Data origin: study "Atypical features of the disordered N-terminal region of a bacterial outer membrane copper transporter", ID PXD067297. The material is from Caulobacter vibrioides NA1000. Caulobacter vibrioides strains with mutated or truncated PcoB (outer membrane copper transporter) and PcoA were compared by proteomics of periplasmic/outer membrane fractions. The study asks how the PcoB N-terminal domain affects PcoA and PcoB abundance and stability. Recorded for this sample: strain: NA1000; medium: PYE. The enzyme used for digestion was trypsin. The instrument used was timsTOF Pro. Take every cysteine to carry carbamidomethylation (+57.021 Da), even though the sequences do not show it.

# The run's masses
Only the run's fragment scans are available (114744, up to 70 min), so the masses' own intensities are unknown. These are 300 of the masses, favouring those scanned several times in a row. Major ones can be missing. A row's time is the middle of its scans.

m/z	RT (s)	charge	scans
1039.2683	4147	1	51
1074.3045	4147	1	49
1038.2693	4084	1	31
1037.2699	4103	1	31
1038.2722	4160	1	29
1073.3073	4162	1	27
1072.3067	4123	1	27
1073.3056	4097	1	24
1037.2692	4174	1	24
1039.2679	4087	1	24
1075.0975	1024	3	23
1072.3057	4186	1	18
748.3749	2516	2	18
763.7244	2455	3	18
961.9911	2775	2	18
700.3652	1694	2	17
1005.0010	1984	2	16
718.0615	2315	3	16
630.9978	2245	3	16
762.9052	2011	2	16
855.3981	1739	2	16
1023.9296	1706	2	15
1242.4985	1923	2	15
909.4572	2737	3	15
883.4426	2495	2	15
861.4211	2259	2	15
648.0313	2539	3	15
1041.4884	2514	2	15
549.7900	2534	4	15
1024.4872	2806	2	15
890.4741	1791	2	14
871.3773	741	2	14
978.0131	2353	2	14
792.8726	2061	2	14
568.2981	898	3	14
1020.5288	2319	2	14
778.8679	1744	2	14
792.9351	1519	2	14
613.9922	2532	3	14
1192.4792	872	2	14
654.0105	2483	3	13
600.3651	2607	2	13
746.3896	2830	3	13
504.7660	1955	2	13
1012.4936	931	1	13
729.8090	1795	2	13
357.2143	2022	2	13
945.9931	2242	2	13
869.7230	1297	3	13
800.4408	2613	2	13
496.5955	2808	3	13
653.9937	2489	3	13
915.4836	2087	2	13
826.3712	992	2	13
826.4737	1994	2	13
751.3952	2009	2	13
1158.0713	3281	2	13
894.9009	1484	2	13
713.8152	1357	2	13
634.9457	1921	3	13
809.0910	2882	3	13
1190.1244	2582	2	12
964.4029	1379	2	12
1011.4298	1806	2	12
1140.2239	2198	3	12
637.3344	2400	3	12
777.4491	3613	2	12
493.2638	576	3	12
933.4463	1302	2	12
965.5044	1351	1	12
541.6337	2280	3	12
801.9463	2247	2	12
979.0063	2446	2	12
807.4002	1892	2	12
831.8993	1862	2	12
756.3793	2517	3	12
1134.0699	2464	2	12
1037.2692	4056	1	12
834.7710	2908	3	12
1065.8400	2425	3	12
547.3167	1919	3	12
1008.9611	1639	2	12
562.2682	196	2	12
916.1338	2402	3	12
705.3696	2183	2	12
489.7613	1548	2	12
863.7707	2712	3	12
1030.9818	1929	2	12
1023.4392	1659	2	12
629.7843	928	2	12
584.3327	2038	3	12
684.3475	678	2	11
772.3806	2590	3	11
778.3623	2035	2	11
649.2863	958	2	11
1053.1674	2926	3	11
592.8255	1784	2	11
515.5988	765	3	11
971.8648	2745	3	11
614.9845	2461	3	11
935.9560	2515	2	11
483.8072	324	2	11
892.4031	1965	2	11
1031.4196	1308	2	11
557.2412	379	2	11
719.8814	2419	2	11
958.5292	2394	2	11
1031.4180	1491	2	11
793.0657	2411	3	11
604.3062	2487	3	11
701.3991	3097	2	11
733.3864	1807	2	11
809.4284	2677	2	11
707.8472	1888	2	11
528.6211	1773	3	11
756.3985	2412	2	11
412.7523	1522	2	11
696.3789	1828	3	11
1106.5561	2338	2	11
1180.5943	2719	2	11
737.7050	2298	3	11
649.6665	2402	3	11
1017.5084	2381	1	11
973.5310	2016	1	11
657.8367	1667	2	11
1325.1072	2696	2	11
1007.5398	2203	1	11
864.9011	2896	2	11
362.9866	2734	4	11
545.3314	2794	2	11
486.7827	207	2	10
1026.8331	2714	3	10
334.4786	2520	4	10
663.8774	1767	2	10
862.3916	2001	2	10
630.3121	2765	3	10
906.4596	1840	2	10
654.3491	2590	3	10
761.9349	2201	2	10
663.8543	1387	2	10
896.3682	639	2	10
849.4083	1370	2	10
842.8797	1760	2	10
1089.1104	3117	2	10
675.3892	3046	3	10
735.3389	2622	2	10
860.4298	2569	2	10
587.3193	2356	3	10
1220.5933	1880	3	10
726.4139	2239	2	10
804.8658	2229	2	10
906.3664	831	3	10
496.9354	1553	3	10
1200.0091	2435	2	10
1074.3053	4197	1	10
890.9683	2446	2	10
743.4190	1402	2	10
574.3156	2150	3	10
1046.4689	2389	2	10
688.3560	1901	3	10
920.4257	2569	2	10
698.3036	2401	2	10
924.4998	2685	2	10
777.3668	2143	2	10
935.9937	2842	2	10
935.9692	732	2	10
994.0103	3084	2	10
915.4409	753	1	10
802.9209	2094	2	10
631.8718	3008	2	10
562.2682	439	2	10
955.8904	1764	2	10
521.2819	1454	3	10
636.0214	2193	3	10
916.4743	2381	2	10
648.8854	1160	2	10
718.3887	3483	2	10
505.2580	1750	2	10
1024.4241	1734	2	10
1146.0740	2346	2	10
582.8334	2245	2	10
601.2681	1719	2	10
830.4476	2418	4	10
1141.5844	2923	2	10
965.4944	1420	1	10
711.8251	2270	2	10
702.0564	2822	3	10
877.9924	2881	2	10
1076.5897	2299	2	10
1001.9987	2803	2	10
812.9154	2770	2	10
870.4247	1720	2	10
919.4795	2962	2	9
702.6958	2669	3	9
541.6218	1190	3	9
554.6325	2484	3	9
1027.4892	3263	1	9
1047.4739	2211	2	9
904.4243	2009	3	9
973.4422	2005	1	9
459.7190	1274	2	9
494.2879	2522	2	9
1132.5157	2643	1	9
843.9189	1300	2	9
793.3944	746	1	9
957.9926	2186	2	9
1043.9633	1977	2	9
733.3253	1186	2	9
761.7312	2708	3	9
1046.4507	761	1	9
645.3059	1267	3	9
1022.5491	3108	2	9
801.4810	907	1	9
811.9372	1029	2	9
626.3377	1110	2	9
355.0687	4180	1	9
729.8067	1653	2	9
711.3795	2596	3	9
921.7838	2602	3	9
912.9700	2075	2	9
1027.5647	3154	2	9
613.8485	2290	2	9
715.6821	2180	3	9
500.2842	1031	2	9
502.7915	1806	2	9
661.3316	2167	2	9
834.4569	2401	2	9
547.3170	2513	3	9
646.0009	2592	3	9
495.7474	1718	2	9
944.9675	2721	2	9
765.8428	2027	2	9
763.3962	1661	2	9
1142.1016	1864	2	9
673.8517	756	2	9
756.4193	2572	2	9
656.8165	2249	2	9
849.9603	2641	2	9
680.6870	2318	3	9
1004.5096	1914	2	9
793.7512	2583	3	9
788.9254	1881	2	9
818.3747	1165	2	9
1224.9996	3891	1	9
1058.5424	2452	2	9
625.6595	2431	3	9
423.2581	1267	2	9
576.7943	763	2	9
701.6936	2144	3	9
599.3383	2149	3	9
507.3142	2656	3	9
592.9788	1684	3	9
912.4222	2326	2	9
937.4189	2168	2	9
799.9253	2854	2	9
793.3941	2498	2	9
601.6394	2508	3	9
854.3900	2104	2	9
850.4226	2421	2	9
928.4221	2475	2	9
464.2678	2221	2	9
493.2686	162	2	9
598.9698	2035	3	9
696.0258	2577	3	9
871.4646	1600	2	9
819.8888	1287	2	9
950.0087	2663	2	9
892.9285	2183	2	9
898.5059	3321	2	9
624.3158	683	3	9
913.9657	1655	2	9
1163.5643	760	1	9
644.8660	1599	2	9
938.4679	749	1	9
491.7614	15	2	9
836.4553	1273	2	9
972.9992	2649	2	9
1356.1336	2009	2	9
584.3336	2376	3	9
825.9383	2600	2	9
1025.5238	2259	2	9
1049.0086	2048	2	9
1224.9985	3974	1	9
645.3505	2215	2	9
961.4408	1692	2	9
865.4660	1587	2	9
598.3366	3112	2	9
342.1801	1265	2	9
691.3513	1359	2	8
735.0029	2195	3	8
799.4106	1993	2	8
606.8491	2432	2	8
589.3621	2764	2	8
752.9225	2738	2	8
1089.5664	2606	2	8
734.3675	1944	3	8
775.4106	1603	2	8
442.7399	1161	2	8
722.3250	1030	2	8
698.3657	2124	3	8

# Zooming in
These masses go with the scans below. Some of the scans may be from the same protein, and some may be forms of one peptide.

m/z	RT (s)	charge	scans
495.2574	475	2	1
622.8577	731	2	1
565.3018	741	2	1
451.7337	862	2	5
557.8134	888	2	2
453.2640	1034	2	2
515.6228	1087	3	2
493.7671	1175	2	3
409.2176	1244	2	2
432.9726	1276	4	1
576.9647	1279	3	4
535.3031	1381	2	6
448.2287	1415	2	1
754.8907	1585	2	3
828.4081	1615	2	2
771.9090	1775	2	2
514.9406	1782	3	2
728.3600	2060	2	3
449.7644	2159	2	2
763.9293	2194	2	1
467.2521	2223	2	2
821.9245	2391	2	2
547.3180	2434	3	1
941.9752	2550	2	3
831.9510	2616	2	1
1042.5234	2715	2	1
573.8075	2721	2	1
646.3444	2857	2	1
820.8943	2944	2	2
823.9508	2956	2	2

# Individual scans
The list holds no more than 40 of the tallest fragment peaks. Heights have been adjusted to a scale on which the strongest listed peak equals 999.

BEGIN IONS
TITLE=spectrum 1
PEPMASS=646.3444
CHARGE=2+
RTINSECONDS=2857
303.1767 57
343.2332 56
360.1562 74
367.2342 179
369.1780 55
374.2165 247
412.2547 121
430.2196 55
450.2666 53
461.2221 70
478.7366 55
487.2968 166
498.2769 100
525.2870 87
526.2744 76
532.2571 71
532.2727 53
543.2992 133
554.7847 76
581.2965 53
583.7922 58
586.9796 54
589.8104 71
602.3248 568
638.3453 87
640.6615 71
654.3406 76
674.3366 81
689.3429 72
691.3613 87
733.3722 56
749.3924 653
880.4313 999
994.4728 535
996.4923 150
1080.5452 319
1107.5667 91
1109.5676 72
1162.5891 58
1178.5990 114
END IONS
Potential peptides:
1) LALNMFDIAQR (0.99)
What each peak is:
y2	303.1767
y3	374.2165
b4	412.2547
y4	487.2968
b5-18	525.2870
b5-17	526.2744
b5	543.2992
y10-17^2+	581.2965
y10^2+	589.8104
y5	602.3248
y6	749.3924
y7	880.4313
y8	994.4728
y9	1107.5667
y10	1178.5990

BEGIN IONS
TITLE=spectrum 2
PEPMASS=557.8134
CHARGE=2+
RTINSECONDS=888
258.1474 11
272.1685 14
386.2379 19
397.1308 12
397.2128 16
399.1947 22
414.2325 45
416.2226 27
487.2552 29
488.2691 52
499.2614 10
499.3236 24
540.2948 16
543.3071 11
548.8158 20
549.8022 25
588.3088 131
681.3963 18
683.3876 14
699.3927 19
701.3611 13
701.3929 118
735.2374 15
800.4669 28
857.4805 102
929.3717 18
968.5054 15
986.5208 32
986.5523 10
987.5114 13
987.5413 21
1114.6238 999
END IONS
Potential peptides:
1) KEGVLTAPSGR (0.99)
What each peak is:
b2	258.1474
a4	386.2379
b4-17	397.2128
y4-17	399.1947
b4	414.2325
y4	416.2226
y5	487.2552
parent-18^2+	548.8158
y6	588.3088
b7-18	681.3963
y7-18	683.3876
b7	699.3927
y7	701.3929
y8	800.4669
y9	857.4805
y10-18	968.5054
y10	986.5208
parent	1114.6238

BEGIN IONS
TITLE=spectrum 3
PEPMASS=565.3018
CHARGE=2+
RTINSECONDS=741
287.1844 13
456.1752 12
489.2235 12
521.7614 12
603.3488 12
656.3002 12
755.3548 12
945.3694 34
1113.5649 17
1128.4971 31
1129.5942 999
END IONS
Potential peptides:
1) ARSPDEVVTR (0.90)
What each peak is:
a3	287.1844
y5	603.3488
b6	656.3002
b7	755.3548
parent	1129.5942

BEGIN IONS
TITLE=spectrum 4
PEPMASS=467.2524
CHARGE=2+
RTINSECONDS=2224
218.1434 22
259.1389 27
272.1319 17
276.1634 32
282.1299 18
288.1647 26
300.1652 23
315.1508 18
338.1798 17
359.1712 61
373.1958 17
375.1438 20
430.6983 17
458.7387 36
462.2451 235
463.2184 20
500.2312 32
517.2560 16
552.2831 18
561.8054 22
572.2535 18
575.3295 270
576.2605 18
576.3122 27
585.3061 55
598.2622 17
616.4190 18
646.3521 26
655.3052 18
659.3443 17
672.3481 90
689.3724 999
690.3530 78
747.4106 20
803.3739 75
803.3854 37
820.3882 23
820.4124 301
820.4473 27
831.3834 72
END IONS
Potential peptides:
1) LMNLWTR (0.99)
What each peak is:
y2-17	259.1389
y2	276.1634
y4^2+	288.1647
b3	359.1712
parent-17^2+	458.7387
y3	462.2451
y4	575.3295
y5-17	672.3481
y5	689.3724
y6-17	803.3854
y6	820.4124

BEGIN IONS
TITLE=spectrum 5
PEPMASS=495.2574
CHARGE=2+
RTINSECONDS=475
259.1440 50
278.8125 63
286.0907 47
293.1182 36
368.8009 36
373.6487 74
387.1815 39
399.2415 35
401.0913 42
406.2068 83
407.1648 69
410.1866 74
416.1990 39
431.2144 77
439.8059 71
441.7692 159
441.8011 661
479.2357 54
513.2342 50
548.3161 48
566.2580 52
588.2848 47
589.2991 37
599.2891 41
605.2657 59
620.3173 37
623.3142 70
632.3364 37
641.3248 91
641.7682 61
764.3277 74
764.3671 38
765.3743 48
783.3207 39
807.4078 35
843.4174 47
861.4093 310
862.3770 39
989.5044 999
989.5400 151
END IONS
Potential peptides:
1) KPGSSPSAMK (0.99)
What each peak is:
y9^2+	431.2144
y6	620.3173
b7-18	623.3142
b7	641.3248
y8	764.3671
b9	843.4174
y9	861.4093

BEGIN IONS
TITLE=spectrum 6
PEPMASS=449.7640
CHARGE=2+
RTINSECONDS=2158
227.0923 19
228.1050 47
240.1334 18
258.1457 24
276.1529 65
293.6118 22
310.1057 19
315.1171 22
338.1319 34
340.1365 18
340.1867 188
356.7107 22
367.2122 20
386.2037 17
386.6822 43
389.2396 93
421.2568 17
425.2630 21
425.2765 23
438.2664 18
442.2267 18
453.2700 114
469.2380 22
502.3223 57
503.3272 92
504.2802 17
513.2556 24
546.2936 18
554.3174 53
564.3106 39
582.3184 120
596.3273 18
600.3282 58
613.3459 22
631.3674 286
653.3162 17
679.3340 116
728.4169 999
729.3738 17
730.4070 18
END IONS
Potential peptides:
1) GLPELLEK (0.99)
What each peak is:
y2-18	258.1457
y2	276.1529
LPE internal	340.1867
y3	389.2396
y7^2+	421.2568
LPEL internal	453.2700
y4	502.3223
y5-18	613.3459
y5	631.3674
y6	728.4169

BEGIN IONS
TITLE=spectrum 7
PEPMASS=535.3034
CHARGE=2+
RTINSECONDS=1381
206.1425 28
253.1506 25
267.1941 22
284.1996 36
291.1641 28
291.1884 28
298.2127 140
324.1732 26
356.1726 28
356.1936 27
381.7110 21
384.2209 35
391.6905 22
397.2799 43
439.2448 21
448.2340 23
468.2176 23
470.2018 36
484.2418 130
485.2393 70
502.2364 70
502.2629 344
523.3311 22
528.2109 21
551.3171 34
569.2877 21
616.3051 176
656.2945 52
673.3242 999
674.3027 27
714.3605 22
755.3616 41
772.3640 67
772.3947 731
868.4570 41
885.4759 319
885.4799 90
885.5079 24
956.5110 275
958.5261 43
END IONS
Potential peptides:
1) IALVGNPNSGK (0.99)
What each peak is:
y3	291.1641
b3	298.2127
LVGN internal	384.2209
b4	397.2799
y5-17	485.2393
y5	502.2629
b6-17	551.3171
y6	616.3051
y7-17	656.2945
y7	673.3242
y8-17	755.3616
y8	772.3947
y9-17	868.4570
y9	885.4799
y10	956.5110

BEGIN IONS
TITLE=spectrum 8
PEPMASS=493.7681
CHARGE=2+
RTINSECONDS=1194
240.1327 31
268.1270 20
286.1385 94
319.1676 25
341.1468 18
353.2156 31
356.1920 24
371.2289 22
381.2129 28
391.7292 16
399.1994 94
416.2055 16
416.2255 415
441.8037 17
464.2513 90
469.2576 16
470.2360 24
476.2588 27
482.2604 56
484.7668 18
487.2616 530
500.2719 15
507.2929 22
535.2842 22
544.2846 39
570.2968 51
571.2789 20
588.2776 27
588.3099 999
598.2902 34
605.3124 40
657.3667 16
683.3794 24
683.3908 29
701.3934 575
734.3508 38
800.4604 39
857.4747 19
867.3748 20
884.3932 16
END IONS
Against scan 2, this peptide measures about 128.09 Da lighter. Shared peaks include scan 2's y4, y5, y6, y7, y8 and y9. Moved by the same mass: scan 2's b4 to 286.1385 (b3 here).
Potential peptides:
1) EGVLTAPSGR (0.99)
What each peak is:
b3-18	268.1270
b3	286.1385
y3	319.1676
GVLT internal	371.2289
b4-18	381.2129
y8-18^2+	391.7292
y4-17	399.1994
y4	416.2255
y5-18	469.2576
y5-17	470.2360
b5-18	482.2604
parent-18^2+	484.7668
y5	487.2616
b5	500.2719
y6-18	570.2968
y6-17	571.2789
y6	588.3099
y7-18	683.3794
y7	701.3934
y8	800.4604
y9	857.4747

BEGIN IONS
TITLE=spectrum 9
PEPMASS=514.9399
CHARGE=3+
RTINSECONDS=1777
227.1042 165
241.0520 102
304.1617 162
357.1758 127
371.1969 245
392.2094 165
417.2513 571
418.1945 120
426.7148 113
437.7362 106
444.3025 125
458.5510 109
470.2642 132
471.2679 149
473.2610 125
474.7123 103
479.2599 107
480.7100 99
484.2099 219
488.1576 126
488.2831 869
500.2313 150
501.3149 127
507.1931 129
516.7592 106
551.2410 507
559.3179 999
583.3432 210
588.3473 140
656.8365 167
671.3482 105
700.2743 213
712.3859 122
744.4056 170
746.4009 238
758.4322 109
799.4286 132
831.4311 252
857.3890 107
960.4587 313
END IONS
Potential peptides:
1) IVQELESGQAALER (0.99)
What each peak is:
y2	304.1617
VQE internal	357.1758
y3	417.2513
b4	470.2642
y4	488.2831
y5	559.3179
b5	583.3432
y12-18^2+	656.8365
b6	712.3859
y7	744.4056
b7	799.4286
y8	831.4311
y9	960.4587

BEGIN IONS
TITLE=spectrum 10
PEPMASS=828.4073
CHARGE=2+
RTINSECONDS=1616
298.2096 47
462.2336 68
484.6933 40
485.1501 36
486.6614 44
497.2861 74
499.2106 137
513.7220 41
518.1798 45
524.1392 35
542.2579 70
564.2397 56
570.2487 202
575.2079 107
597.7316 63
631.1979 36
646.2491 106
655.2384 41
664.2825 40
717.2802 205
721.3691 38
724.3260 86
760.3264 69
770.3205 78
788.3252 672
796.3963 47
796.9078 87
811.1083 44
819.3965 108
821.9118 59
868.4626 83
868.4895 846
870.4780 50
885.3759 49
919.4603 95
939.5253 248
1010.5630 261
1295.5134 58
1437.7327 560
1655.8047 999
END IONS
Potential peptides:
1) M[+15.9949]APDSGAAAPPVIDTAR (0.90)
What each peak is:
y4	462.2336
PDSGAA internal	499.2106
b6	575.2079
b7	646.2491
b8	717.2802
b9-64	724.3260
a9	760.3264
b9-18	770.3205
b9	788.3252
parent-18^2+	819.3965
y8	868.4895
b10	885.3759
y9	939.5253
y10	1010.5630
y15	1437.7327
parent	1655.8047

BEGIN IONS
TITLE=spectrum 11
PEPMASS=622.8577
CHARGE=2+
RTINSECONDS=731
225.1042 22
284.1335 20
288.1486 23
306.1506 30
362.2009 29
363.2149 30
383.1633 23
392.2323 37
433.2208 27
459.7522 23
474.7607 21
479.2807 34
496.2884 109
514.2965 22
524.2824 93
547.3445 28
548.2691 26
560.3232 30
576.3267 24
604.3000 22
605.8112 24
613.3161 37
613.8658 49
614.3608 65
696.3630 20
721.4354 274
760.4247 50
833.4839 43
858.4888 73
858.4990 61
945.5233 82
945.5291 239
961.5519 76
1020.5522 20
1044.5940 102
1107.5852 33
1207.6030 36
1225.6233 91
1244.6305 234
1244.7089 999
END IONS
Potential peptides:
1) TVVSHPLVQHK (0.99)
What each peak is:
a5	496.2884
y9-17^2+	514.2965
b5	524.2824
parent-18^2+	613.8658
y6	721.4354
b8	833.4839
y7	858.4990
y8	945.5291
b9	961.5519
y9	1044.5940
parent	1244.7089

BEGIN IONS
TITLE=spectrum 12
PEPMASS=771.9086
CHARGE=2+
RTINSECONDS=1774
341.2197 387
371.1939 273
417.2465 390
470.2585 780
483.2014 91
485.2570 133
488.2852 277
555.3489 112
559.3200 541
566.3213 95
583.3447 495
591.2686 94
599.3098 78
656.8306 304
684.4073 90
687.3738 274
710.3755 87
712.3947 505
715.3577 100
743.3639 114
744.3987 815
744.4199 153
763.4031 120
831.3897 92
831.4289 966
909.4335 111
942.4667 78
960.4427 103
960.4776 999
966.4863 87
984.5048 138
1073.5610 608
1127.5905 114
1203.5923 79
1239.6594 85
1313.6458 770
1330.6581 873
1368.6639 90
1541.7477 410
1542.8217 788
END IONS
The same neutral mass as scan 9, at another charge and at about the same time. Recurring here: scan 9's b5, b6, y3, y4, y5, y7, y8 and y9.
Potential peptides:
1) IVQELESGQAALER (0.99)
What each peak is:
b3	341.2197
QEL internal	371.1939
y3	417.2465
b4	470.2585
y4	488.2852
a5	555.3489
y5	559.3200
b5-17	566.3213
b5	583.3447
y12-18^2+	656.8306
y6	687.3738
b6	712.3947
y13^2+	715.3577
y7	744.3987
parent-17^2+	763.4031
y8	831.4289
y9-18	942.4667
y9	960.4776
b9-18	966.4863
b9	984.5048
y10	1073.5610
b12	1239.6594
y12-17	1313.6458
y12	1330.6581
parent	1542.8217

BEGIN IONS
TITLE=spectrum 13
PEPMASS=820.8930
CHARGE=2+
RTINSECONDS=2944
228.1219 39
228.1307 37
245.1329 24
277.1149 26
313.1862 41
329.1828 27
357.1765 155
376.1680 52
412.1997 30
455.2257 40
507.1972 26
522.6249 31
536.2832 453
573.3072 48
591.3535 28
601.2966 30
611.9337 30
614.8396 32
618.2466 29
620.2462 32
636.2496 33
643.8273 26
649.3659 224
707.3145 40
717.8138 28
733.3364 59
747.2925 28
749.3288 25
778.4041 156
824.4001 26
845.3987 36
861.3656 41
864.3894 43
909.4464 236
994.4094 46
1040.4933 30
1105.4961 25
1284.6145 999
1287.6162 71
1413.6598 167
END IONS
Potential peptides:
1) GAVEPFMMELPTYR (0.99)
What each peak is:
b3	228.1307
a4	329.1828
b4	357.1765
PFM internal	376.1680
y7^2+	455.2257
y4	536.2832
b6	601.2966
PFMME internal	636.2496
y5	649.3659
y6	778.4041
y7	909.4464
y8	1040.4933
b10	1105.4961
y10	1284.6145
y11	1413.6598

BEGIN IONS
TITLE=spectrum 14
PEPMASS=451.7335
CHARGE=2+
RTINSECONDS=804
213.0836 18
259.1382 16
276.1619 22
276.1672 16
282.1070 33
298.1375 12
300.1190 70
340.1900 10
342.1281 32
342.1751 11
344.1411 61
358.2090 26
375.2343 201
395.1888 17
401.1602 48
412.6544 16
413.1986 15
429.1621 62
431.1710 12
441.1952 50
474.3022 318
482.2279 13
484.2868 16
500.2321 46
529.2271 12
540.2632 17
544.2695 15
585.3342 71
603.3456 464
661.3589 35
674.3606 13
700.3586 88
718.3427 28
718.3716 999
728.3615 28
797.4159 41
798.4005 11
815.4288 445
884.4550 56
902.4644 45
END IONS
Potential peptides:
1) SPDEVVTR (0.99)
What each peak is:
y2-17	259.1382
y2	276.1672
b3-18	282.1070
b3	300.1190
PDE internal	342.1281
y3-17	358.2090
y3	375.2343
b4	429.1621
PDEV internal	441.1952
y4	474.3022
PDEVV internal	540.2632
y5-18	585.3342
y5	603.3456
y6-18	700.3586
y6	718.3716
y7-18	797.4159
y7-17	798.4005
y7	815.4288

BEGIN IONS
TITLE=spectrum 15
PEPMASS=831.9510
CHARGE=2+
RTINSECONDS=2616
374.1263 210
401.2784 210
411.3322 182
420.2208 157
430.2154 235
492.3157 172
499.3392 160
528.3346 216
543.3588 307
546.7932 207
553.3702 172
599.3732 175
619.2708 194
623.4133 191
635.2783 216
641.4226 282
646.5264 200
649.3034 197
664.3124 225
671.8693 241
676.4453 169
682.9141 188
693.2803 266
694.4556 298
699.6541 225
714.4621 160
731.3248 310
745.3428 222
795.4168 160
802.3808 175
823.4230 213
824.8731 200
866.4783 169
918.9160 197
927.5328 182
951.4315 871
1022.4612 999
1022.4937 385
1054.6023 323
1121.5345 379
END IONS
Potential peptides:
1) LTTILVAPLM[+15.9949]TCSAR (0.60)
What each peak is:
b6-18	623.4133
b6	641.4226
b7-18	694.4556
parent-17^2+	823.4230
y8	951.4315
y9	1022.4612
y10	1121.5345

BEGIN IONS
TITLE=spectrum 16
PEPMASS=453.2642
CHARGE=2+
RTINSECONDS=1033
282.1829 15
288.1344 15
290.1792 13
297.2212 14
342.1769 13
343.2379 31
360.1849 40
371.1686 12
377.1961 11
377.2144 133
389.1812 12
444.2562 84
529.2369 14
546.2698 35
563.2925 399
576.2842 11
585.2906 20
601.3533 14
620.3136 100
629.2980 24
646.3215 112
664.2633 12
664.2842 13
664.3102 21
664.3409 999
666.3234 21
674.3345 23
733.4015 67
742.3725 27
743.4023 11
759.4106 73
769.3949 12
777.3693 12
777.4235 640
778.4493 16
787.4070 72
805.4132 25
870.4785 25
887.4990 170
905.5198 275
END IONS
Potential peptides:
1) KITWTTR (0.99)
What each peak is:
TW internal	288.1344
b3	343.2379
y3-17	360.1849
TWT-18 internal	371.1686
y3	377.2144
TWT internal	389.1812
parent-18^2+	444.2562
y4-17	546.2698
y4	563.2925
y5	664.3409
y6-18	759.4106
y6	777.4235
parent	905.5198

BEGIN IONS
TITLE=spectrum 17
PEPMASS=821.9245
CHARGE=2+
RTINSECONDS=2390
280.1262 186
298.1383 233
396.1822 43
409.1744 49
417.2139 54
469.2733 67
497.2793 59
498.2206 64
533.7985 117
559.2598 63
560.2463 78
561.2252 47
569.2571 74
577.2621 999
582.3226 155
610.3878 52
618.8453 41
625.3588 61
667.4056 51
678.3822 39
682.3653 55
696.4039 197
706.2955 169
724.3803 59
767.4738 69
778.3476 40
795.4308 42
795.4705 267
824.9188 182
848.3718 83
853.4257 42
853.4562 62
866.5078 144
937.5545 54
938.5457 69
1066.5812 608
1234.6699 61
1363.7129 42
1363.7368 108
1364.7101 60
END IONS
Potential peptides:
1) IVLGQGGAVAAEPAEFN (0.99)
What each peak is:
y2	280.1262
AEP internal	298.1383
y3	409.1744
y5-18	559.2598
y5	577.2621
b7	625.3588
b8-18	678.3822
b8	696.4039
y6	706.2955
a9	767.4738
b9	795.4705
y8	848.3718
b10	866.5078
b11	937.5545
b12	1066.5812
b14	1234.6699
b15	1363.7129
b15 isotope	1364.7101

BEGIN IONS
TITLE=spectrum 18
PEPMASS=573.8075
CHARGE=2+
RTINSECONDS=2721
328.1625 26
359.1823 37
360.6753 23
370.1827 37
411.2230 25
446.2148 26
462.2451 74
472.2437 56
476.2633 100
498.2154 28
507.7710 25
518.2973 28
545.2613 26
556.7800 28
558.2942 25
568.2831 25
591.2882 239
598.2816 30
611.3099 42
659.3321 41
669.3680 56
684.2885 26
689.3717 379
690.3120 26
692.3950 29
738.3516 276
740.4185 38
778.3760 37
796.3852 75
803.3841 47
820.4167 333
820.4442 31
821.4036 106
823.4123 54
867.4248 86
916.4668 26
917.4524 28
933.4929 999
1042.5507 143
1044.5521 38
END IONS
Compared with scan 4, the neutral mass is about 213.11 Da heavier. The peaks in common include scan 4's y3, y5 and y6.
Potential peptides:
1) NVLMNLWTR (0.99)
What each peak is:
y3	462.2451
y4-17	558.2942
y5	689.3717
y6-17	803.3841
y6	820.4167
y7-17	916.4668
y7	933.4929

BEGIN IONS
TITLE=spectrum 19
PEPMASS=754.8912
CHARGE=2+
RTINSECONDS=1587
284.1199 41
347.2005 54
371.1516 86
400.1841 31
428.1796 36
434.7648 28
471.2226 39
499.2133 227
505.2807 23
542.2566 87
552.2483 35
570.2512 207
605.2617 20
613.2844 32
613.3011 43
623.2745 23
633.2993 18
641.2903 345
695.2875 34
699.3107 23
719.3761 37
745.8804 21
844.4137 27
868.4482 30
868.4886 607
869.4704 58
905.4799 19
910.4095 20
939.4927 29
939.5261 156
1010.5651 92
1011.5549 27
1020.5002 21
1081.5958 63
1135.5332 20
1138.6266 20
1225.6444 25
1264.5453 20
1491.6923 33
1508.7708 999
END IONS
Compared with scan 10, this peptide measures about 147.03 Da lighter. Recurring here: scan 10's y8, y9 and y10. Shifted by that mass: scan 10's b6 to 428.1796 (b5 here), b7 to 499.2133 (b6 here), b8 to 570.2512 (b7 here), b9 to 641.2903 (b8 here).
Potential peptides:
1) APDSGAAAPPVIDTAR (0.99)
What each peak is:
b3	284.1199
y3	347.2005
b4	371.1516
a5	400.1841
b5	428.1796
a6	471.2226
b6	499.2133
a7	542.2566
b7-18	552.2483
b7	570.2512
b8-18	623.2745
b8	641.2903
y15^2+	719.3761
parent-18^2+	745.8804
y8	868.4886
y9	939.5261
y10	1010.5651
y11	1081.5958
y12	1138.6266
y13	1225.6444
parent	1508.7708

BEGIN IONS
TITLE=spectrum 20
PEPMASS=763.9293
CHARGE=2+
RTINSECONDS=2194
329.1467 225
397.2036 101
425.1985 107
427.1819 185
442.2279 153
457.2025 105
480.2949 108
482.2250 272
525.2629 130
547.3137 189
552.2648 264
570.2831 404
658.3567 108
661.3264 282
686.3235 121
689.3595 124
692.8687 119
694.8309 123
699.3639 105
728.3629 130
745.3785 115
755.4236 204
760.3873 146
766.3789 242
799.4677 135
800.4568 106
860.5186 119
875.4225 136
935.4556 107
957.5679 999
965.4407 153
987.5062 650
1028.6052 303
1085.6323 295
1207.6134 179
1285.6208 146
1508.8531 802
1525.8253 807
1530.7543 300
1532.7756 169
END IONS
Potential peptides:
1) QAEIGAPIVTTVATR (0.90)
What each peak is:
b3	329.1467
b4-17	425.1985
b4	442.2279
b5-17	482.2250
y5	547.3137
b6	570.2831
parent-17^2+	755.4236
y8	860.5186
y9	957.5679
y10	1028.6052
y11	1085.6323

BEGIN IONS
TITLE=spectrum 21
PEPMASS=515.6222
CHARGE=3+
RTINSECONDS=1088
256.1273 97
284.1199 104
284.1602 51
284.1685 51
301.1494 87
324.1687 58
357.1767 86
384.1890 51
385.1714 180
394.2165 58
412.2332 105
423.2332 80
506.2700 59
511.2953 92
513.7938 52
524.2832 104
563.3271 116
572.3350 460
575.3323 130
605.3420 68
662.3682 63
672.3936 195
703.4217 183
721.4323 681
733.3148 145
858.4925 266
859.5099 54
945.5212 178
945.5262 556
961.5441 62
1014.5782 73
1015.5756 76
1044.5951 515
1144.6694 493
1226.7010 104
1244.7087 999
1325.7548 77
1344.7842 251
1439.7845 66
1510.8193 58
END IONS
Compared with scan 11, the neutral mass is about 300.14 Da heavier. The peaks in common include that scan's y6, y7, y8 and y9.
Potential peptides:
1) SNVTVVSHPLVQHK (0.99)
What each peak is:
b3-17	284.1199
y2	284.1685
b3	301.1494
VSH internal	324.1687
b4-18	384.1890
b4-17	385.1714
y3-18	394.2165
y3	412.2332
VVSH internal	423.2332
y4	511.2953
y9-18^2+	513.7938
y10-18^2+	563.3271
y10^2+	572.3350
PLVQH internal	575.3323
y12^2+	672.3936
y6	721.4323
y7	858.4925
y8	945.5262
y9	1044.5951
y11-18	1226.7010
y11	1244.7087
y12-18	1325.7548

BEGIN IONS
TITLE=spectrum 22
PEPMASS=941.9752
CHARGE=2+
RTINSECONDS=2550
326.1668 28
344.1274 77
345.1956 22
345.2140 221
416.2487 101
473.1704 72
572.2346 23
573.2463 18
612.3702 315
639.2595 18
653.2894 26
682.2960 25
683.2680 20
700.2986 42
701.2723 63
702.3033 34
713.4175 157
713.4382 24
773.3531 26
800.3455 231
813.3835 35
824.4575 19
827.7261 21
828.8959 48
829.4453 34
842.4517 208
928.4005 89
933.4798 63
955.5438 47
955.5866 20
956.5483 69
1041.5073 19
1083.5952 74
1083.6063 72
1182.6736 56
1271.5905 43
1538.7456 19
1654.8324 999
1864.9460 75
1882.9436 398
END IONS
Potential peptides:
1) DLPMDEVQIETPVAPTK (0.99)
What each peak is:
b3	326.1668
PMD internal	344.1274
y3	345.2140
y4	416.2487
PMDE internal	473.1704
b5	572.2346
y6	612.3702
b6-18	683.2680
PMDEVQ internal	700.2986
b6	701.2723
y7	713.4175
b7	800.3455
y8-18	824.4575
y8	842.4517
b8	928.4005
parent-17^2+	933.4798
y9	955.5438
b9	1041.5073
y10	1083.6063
y11	1182.6736
b11	1271.5905
b14	1538.7456
y15	1654.8324
parent	1882.9436

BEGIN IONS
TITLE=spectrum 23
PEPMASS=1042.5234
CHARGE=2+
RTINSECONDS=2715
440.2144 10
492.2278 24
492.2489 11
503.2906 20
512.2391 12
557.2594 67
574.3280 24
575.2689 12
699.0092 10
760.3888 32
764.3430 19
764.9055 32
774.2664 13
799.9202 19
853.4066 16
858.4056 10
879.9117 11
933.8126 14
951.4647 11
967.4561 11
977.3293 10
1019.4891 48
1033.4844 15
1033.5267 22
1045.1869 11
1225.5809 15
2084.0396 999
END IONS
Potential peptides:
1) LAGEDAPQALVCVADATNLR (0.90)
What each peak is:
y4	503.2906
b6	557.2594
y5	574.3280
y7	760.3888
b8-18	764.3430
y15^2+	799.9202
b9	853.4066
y9	1019.4891
parent-18^2+	1033.5267
b12	1225.5809
parent	2084.0396

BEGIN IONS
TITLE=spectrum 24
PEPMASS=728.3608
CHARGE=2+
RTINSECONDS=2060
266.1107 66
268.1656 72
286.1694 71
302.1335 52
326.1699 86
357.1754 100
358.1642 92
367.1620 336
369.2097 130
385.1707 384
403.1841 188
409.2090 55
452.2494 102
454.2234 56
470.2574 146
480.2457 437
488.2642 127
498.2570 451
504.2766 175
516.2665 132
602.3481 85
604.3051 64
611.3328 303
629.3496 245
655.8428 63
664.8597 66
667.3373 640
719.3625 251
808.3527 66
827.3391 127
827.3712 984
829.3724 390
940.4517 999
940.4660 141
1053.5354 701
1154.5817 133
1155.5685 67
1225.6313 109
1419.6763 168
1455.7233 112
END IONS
Potential peptides:
1) ETATLICYEVTR (0.99)
What each peak is:
b3	302.1335
b4-18	385.1707
b4	403.1841
b5-18	498.2570
y4	504.2766
b5	516.2665
y10-18^2+	604.3051
b6-18	611.3328
b6	629.3496
y5	667.3373
parent-18^2+	719.3625
y6	827.3712
y7	940.4517
y8	1053.5354
y9	1154.5817
y10	1225.6313

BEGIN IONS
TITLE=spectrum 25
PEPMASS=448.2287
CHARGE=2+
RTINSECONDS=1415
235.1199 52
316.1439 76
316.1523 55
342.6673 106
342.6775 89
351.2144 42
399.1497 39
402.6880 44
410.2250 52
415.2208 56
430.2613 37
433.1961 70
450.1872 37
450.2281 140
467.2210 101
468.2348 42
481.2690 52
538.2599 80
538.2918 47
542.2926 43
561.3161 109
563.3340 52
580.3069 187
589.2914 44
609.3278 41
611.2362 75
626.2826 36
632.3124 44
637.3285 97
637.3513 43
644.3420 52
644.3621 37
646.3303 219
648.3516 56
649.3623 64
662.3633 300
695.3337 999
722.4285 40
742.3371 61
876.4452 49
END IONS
Potential peptides:
1) SIDIYER (0.30)
What each peak is:
b3	316.1523
y3	467.2210
y4	580.3069
y5	695.3337

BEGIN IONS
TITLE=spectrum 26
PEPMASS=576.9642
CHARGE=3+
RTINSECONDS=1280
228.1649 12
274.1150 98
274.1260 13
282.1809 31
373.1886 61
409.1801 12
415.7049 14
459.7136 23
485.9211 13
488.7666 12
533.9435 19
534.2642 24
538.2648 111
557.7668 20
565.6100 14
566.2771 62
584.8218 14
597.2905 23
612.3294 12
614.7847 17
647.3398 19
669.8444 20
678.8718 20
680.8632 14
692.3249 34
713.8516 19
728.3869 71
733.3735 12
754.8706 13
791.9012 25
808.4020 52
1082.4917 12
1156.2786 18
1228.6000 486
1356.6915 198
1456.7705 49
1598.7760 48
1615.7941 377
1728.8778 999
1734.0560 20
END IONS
Potential peptides:
1) LCVKPPERPDTMTGK (0.99)
What each peak is:
b2	274.1260
b3	373.1886
y10-17^2+	557.7668
y10^2+	566.2771
b11^2+	647.3398
y12-18^2+	669.8444
y13^2+	728.3869
b13-17^2+	754.8706
b14^2+	791.9012
y14^2+	808.4020
y11	1228.6000
y12	1356.6915
y14-17	1598.7760
y14	1615.7941
parent	1728.8778

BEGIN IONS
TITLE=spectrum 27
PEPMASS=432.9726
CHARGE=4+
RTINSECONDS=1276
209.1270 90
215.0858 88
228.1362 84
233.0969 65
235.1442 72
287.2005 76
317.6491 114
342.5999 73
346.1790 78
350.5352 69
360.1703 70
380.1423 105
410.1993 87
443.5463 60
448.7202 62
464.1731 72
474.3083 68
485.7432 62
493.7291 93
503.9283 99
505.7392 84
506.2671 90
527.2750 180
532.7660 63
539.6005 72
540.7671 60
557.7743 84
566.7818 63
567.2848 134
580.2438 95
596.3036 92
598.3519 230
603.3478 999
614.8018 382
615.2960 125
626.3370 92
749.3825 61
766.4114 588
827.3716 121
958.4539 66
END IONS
Potential peptides:
1) LCVKPPERPDTMTGK (0.60)
What each peak is:
y6-18^2+	317.6491
y11^3+	410.1993
y10-17^2+	557.7743
y11^2+	614.8018

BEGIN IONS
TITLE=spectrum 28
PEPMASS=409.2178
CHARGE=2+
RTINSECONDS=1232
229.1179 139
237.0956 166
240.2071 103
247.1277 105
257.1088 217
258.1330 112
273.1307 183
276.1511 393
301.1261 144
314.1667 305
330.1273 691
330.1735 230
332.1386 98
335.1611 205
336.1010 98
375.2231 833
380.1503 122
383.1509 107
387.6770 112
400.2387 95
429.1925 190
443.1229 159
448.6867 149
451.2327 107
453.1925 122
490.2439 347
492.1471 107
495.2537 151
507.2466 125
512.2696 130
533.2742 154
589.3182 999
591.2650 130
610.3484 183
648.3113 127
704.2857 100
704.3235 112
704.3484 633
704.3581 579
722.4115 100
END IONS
Potential peptides: unknown

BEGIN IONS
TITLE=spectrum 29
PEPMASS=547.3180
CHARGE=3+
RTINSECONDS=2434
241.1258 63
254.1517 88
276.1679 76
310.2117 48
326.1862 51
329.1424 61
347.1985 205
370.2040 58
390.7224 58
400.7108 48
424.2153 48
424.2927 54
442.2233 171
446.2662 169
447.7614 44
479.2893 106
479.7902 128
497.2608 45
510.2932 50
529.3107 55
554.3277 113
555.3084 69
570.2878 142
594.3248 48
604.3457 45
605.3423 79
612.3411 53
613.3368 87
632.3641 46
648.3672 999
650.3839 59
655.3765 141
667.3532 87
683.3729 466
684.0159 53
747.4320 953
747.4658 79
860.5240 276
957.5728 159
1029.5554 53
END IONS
Relative to scan 20, the neutral mass is about 113.09 Da heavier. Shared peaks include that scan's y8 and y9. Moved by the same mass: that scan's b3 to 442.2233 (b4 here), b4 to 555.3084 (b5 here), b6 to 683.3729 (b7 here).
Potential peptides:
1) LQAEIGAPIVTTVATR (0.99)
What each peak is:
y2	276.1679
PIV internal	310.2117
QAE internal	329.1424
y3	347.1985
b4-18	424.2153
b4	442.2233
y4	446.2662
y9^2+	479.2893
y9^2+ isotope	479.7902
y5-18	529.3107
b5	555.3084
b6-18	594.3248
b6	612.3411
y6	648.3672
y13-18^2+	655.3765
b7	683.3729
y7	747.4320
y8	860.5240
y9	957.5728

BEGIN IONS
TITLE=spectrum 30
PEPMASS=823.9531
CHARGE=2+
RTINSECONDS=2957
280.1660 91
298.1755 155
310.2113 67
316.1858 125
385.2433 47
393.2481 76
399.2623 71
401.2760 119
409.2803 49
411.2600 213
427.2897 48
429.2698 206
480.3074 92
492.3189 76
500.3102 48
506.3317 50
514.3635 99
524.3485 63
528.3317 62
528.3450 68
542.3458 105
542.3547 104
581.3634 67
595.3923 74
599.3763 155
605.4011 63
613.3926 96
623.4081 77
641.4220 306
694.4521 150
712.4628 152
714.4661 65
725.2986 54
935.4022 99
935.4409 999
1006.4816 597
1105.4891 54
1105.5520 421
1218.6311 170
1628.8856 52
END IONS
Potential peptides:
1) LTTILVAPLMTCSAR (0.90)
What each peak is:
b3-18	298.1755
b3	316.1858
a4	401.2760
b4-18	411.2600
TILV internal	427.2897
b4	429.2698
b5-18	524.3485
b5	542.3547
b6-18	623.4081
b6	641.4220
b7-18	694.4521
b7	712.4628
y6	725.2986
y8	935.4409
y9	1006.4816
y10	1105.5520
y11	1218.6311

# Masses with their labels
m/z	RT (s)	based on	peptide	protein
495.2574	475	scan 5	KPGSSPSAMK	secE
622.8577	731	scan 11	TVVSHPLVQHK	upp
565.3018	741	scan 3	ARSPDEVVTR	Ferrous iron transport protein B (A0A0H3C5G5)
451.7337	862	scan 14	SPDEVVTR	Ferrous iron transport protein B (A0A0H3C5G5)
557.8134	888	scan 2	KEGVLTAPSGR	Ferrous iron transport protein B (A0A0H3C5G5)
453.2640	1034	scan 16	KITWTTR	secE
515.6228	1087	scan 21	SNVTVVSHPLVQHK	upp
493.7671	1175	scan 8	EGVLTAPSGR	Ferrous iron transport protein B (A0A0H3C5G5)
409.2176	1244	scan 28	no label	-
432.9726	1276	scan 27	LCVKPPERPDTMTGK (uncertain)	Ferrous iron transport protein B (A0A0H3C5G5), if the peptide is right
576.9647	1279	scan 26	LCVKPPERPDTMTGK	Ferrous iron transport protein B (A0A0H3C5G5)
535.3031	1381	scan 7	IALVGNPNSGK	Ferrous iron transport protein B (A0A0H3C5G5)
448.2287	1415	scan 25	SIDIYER (only a guess)	xseB, if the peptide is right
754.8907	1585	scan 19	APDSGAAAPPVIDTAR	Ferrous iron transport protein B (A0A0H3C5G5)
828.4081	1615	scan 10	M[+15.9949]APDSGAAAPPVIDTAR	Ferrous iron transport protein B (A0A0H3C5G5)
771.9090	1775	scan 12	IVQELESGQAALER	xseB
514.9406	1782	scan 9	IVQELESGQAALER	xseB
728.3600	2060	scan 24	ETATLICYEVTR	upp
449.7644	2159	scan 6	GLPELLEK	Ferrous iron transport protein B (A0A0H3C5G5)
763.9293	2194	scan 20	QAEIGAPIVTTVATR	Ferrous iron transport protein B (A0A0H3C5G5)
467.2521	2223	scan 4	LMNLWTR	Ferrous iron transport protein B (A0A0H3C5G5)
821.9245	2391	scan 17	IVLGQGGAVAAEPAEFN	xseB
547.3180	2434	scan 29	LQAEIGAPIVTTVATR	Ferrous iron transport protein B (A0A0H3C5G5)
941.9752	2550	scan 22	DLPMDEVQIETPVAPTK	upp
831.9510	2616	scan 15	LTTILVAPLM[+15.9949]TCSAR (uncertain)	Ferrous iron transport protein B (A0A0H3C5G5), if the peptide is right
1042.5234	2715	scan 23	LAGEDAPQALVCVADATNLR	Ferrous iron transport protein B (A0A0H3C5G5)
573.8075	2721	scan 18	NVLMNLWTR	Ferrous iron transport protein B (A0A0H3C5G5)
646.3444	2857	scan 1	LALNMFDIAQR	Ferrous iron transport protein B (A0A0H3C5G5)
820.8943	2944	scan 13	GAVEPFMMELPTYR	Ferrous iron transport protein B (A0A0H3C5G5)
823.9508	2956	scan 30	LTTILVAPLMTCSAR	Ferrous iron transport protein B (A0A0H3C5G5)

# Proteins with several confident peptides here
- Scans 1, 2, 3, 4, 6, 7, 8, 10, 13, 14, 18, 19, 20, 23, 26, 29 and 30: 17 peptides of Ferrous iron transport protein B (CCNA_00749, A0A0H3C5G5). These scans cover residues 1-28, 53-63, 78-87, 94-113, 131-141, 151-166, 169-176, 213-227, 370-384, 437-450 and 456-464 of its 631 residues. Scans 15 and 27 may belong here too.
- Scans 5 and 16: 2 peptides of Protein translocase subunit SecE (secE, A0A0H3CEJ9). These scans cover residues 4-13 and 57-63 of its 105 residues.
- Scans 9, 12 and 17: 2 peptides of Exodeoxyribonuclease 7 small subunit (xseB, B8GXC6). These scans cover residues 26-39 and 68-84 of its 84 residues. Scan 25 may belong here too.
- Scans 11, 21, 22 and 24: 4 peptides of Uracil phosphoribosyltransferase (upp, B8GYP3). These scans cover residues 2-15 and 35-63 of its 209 residues.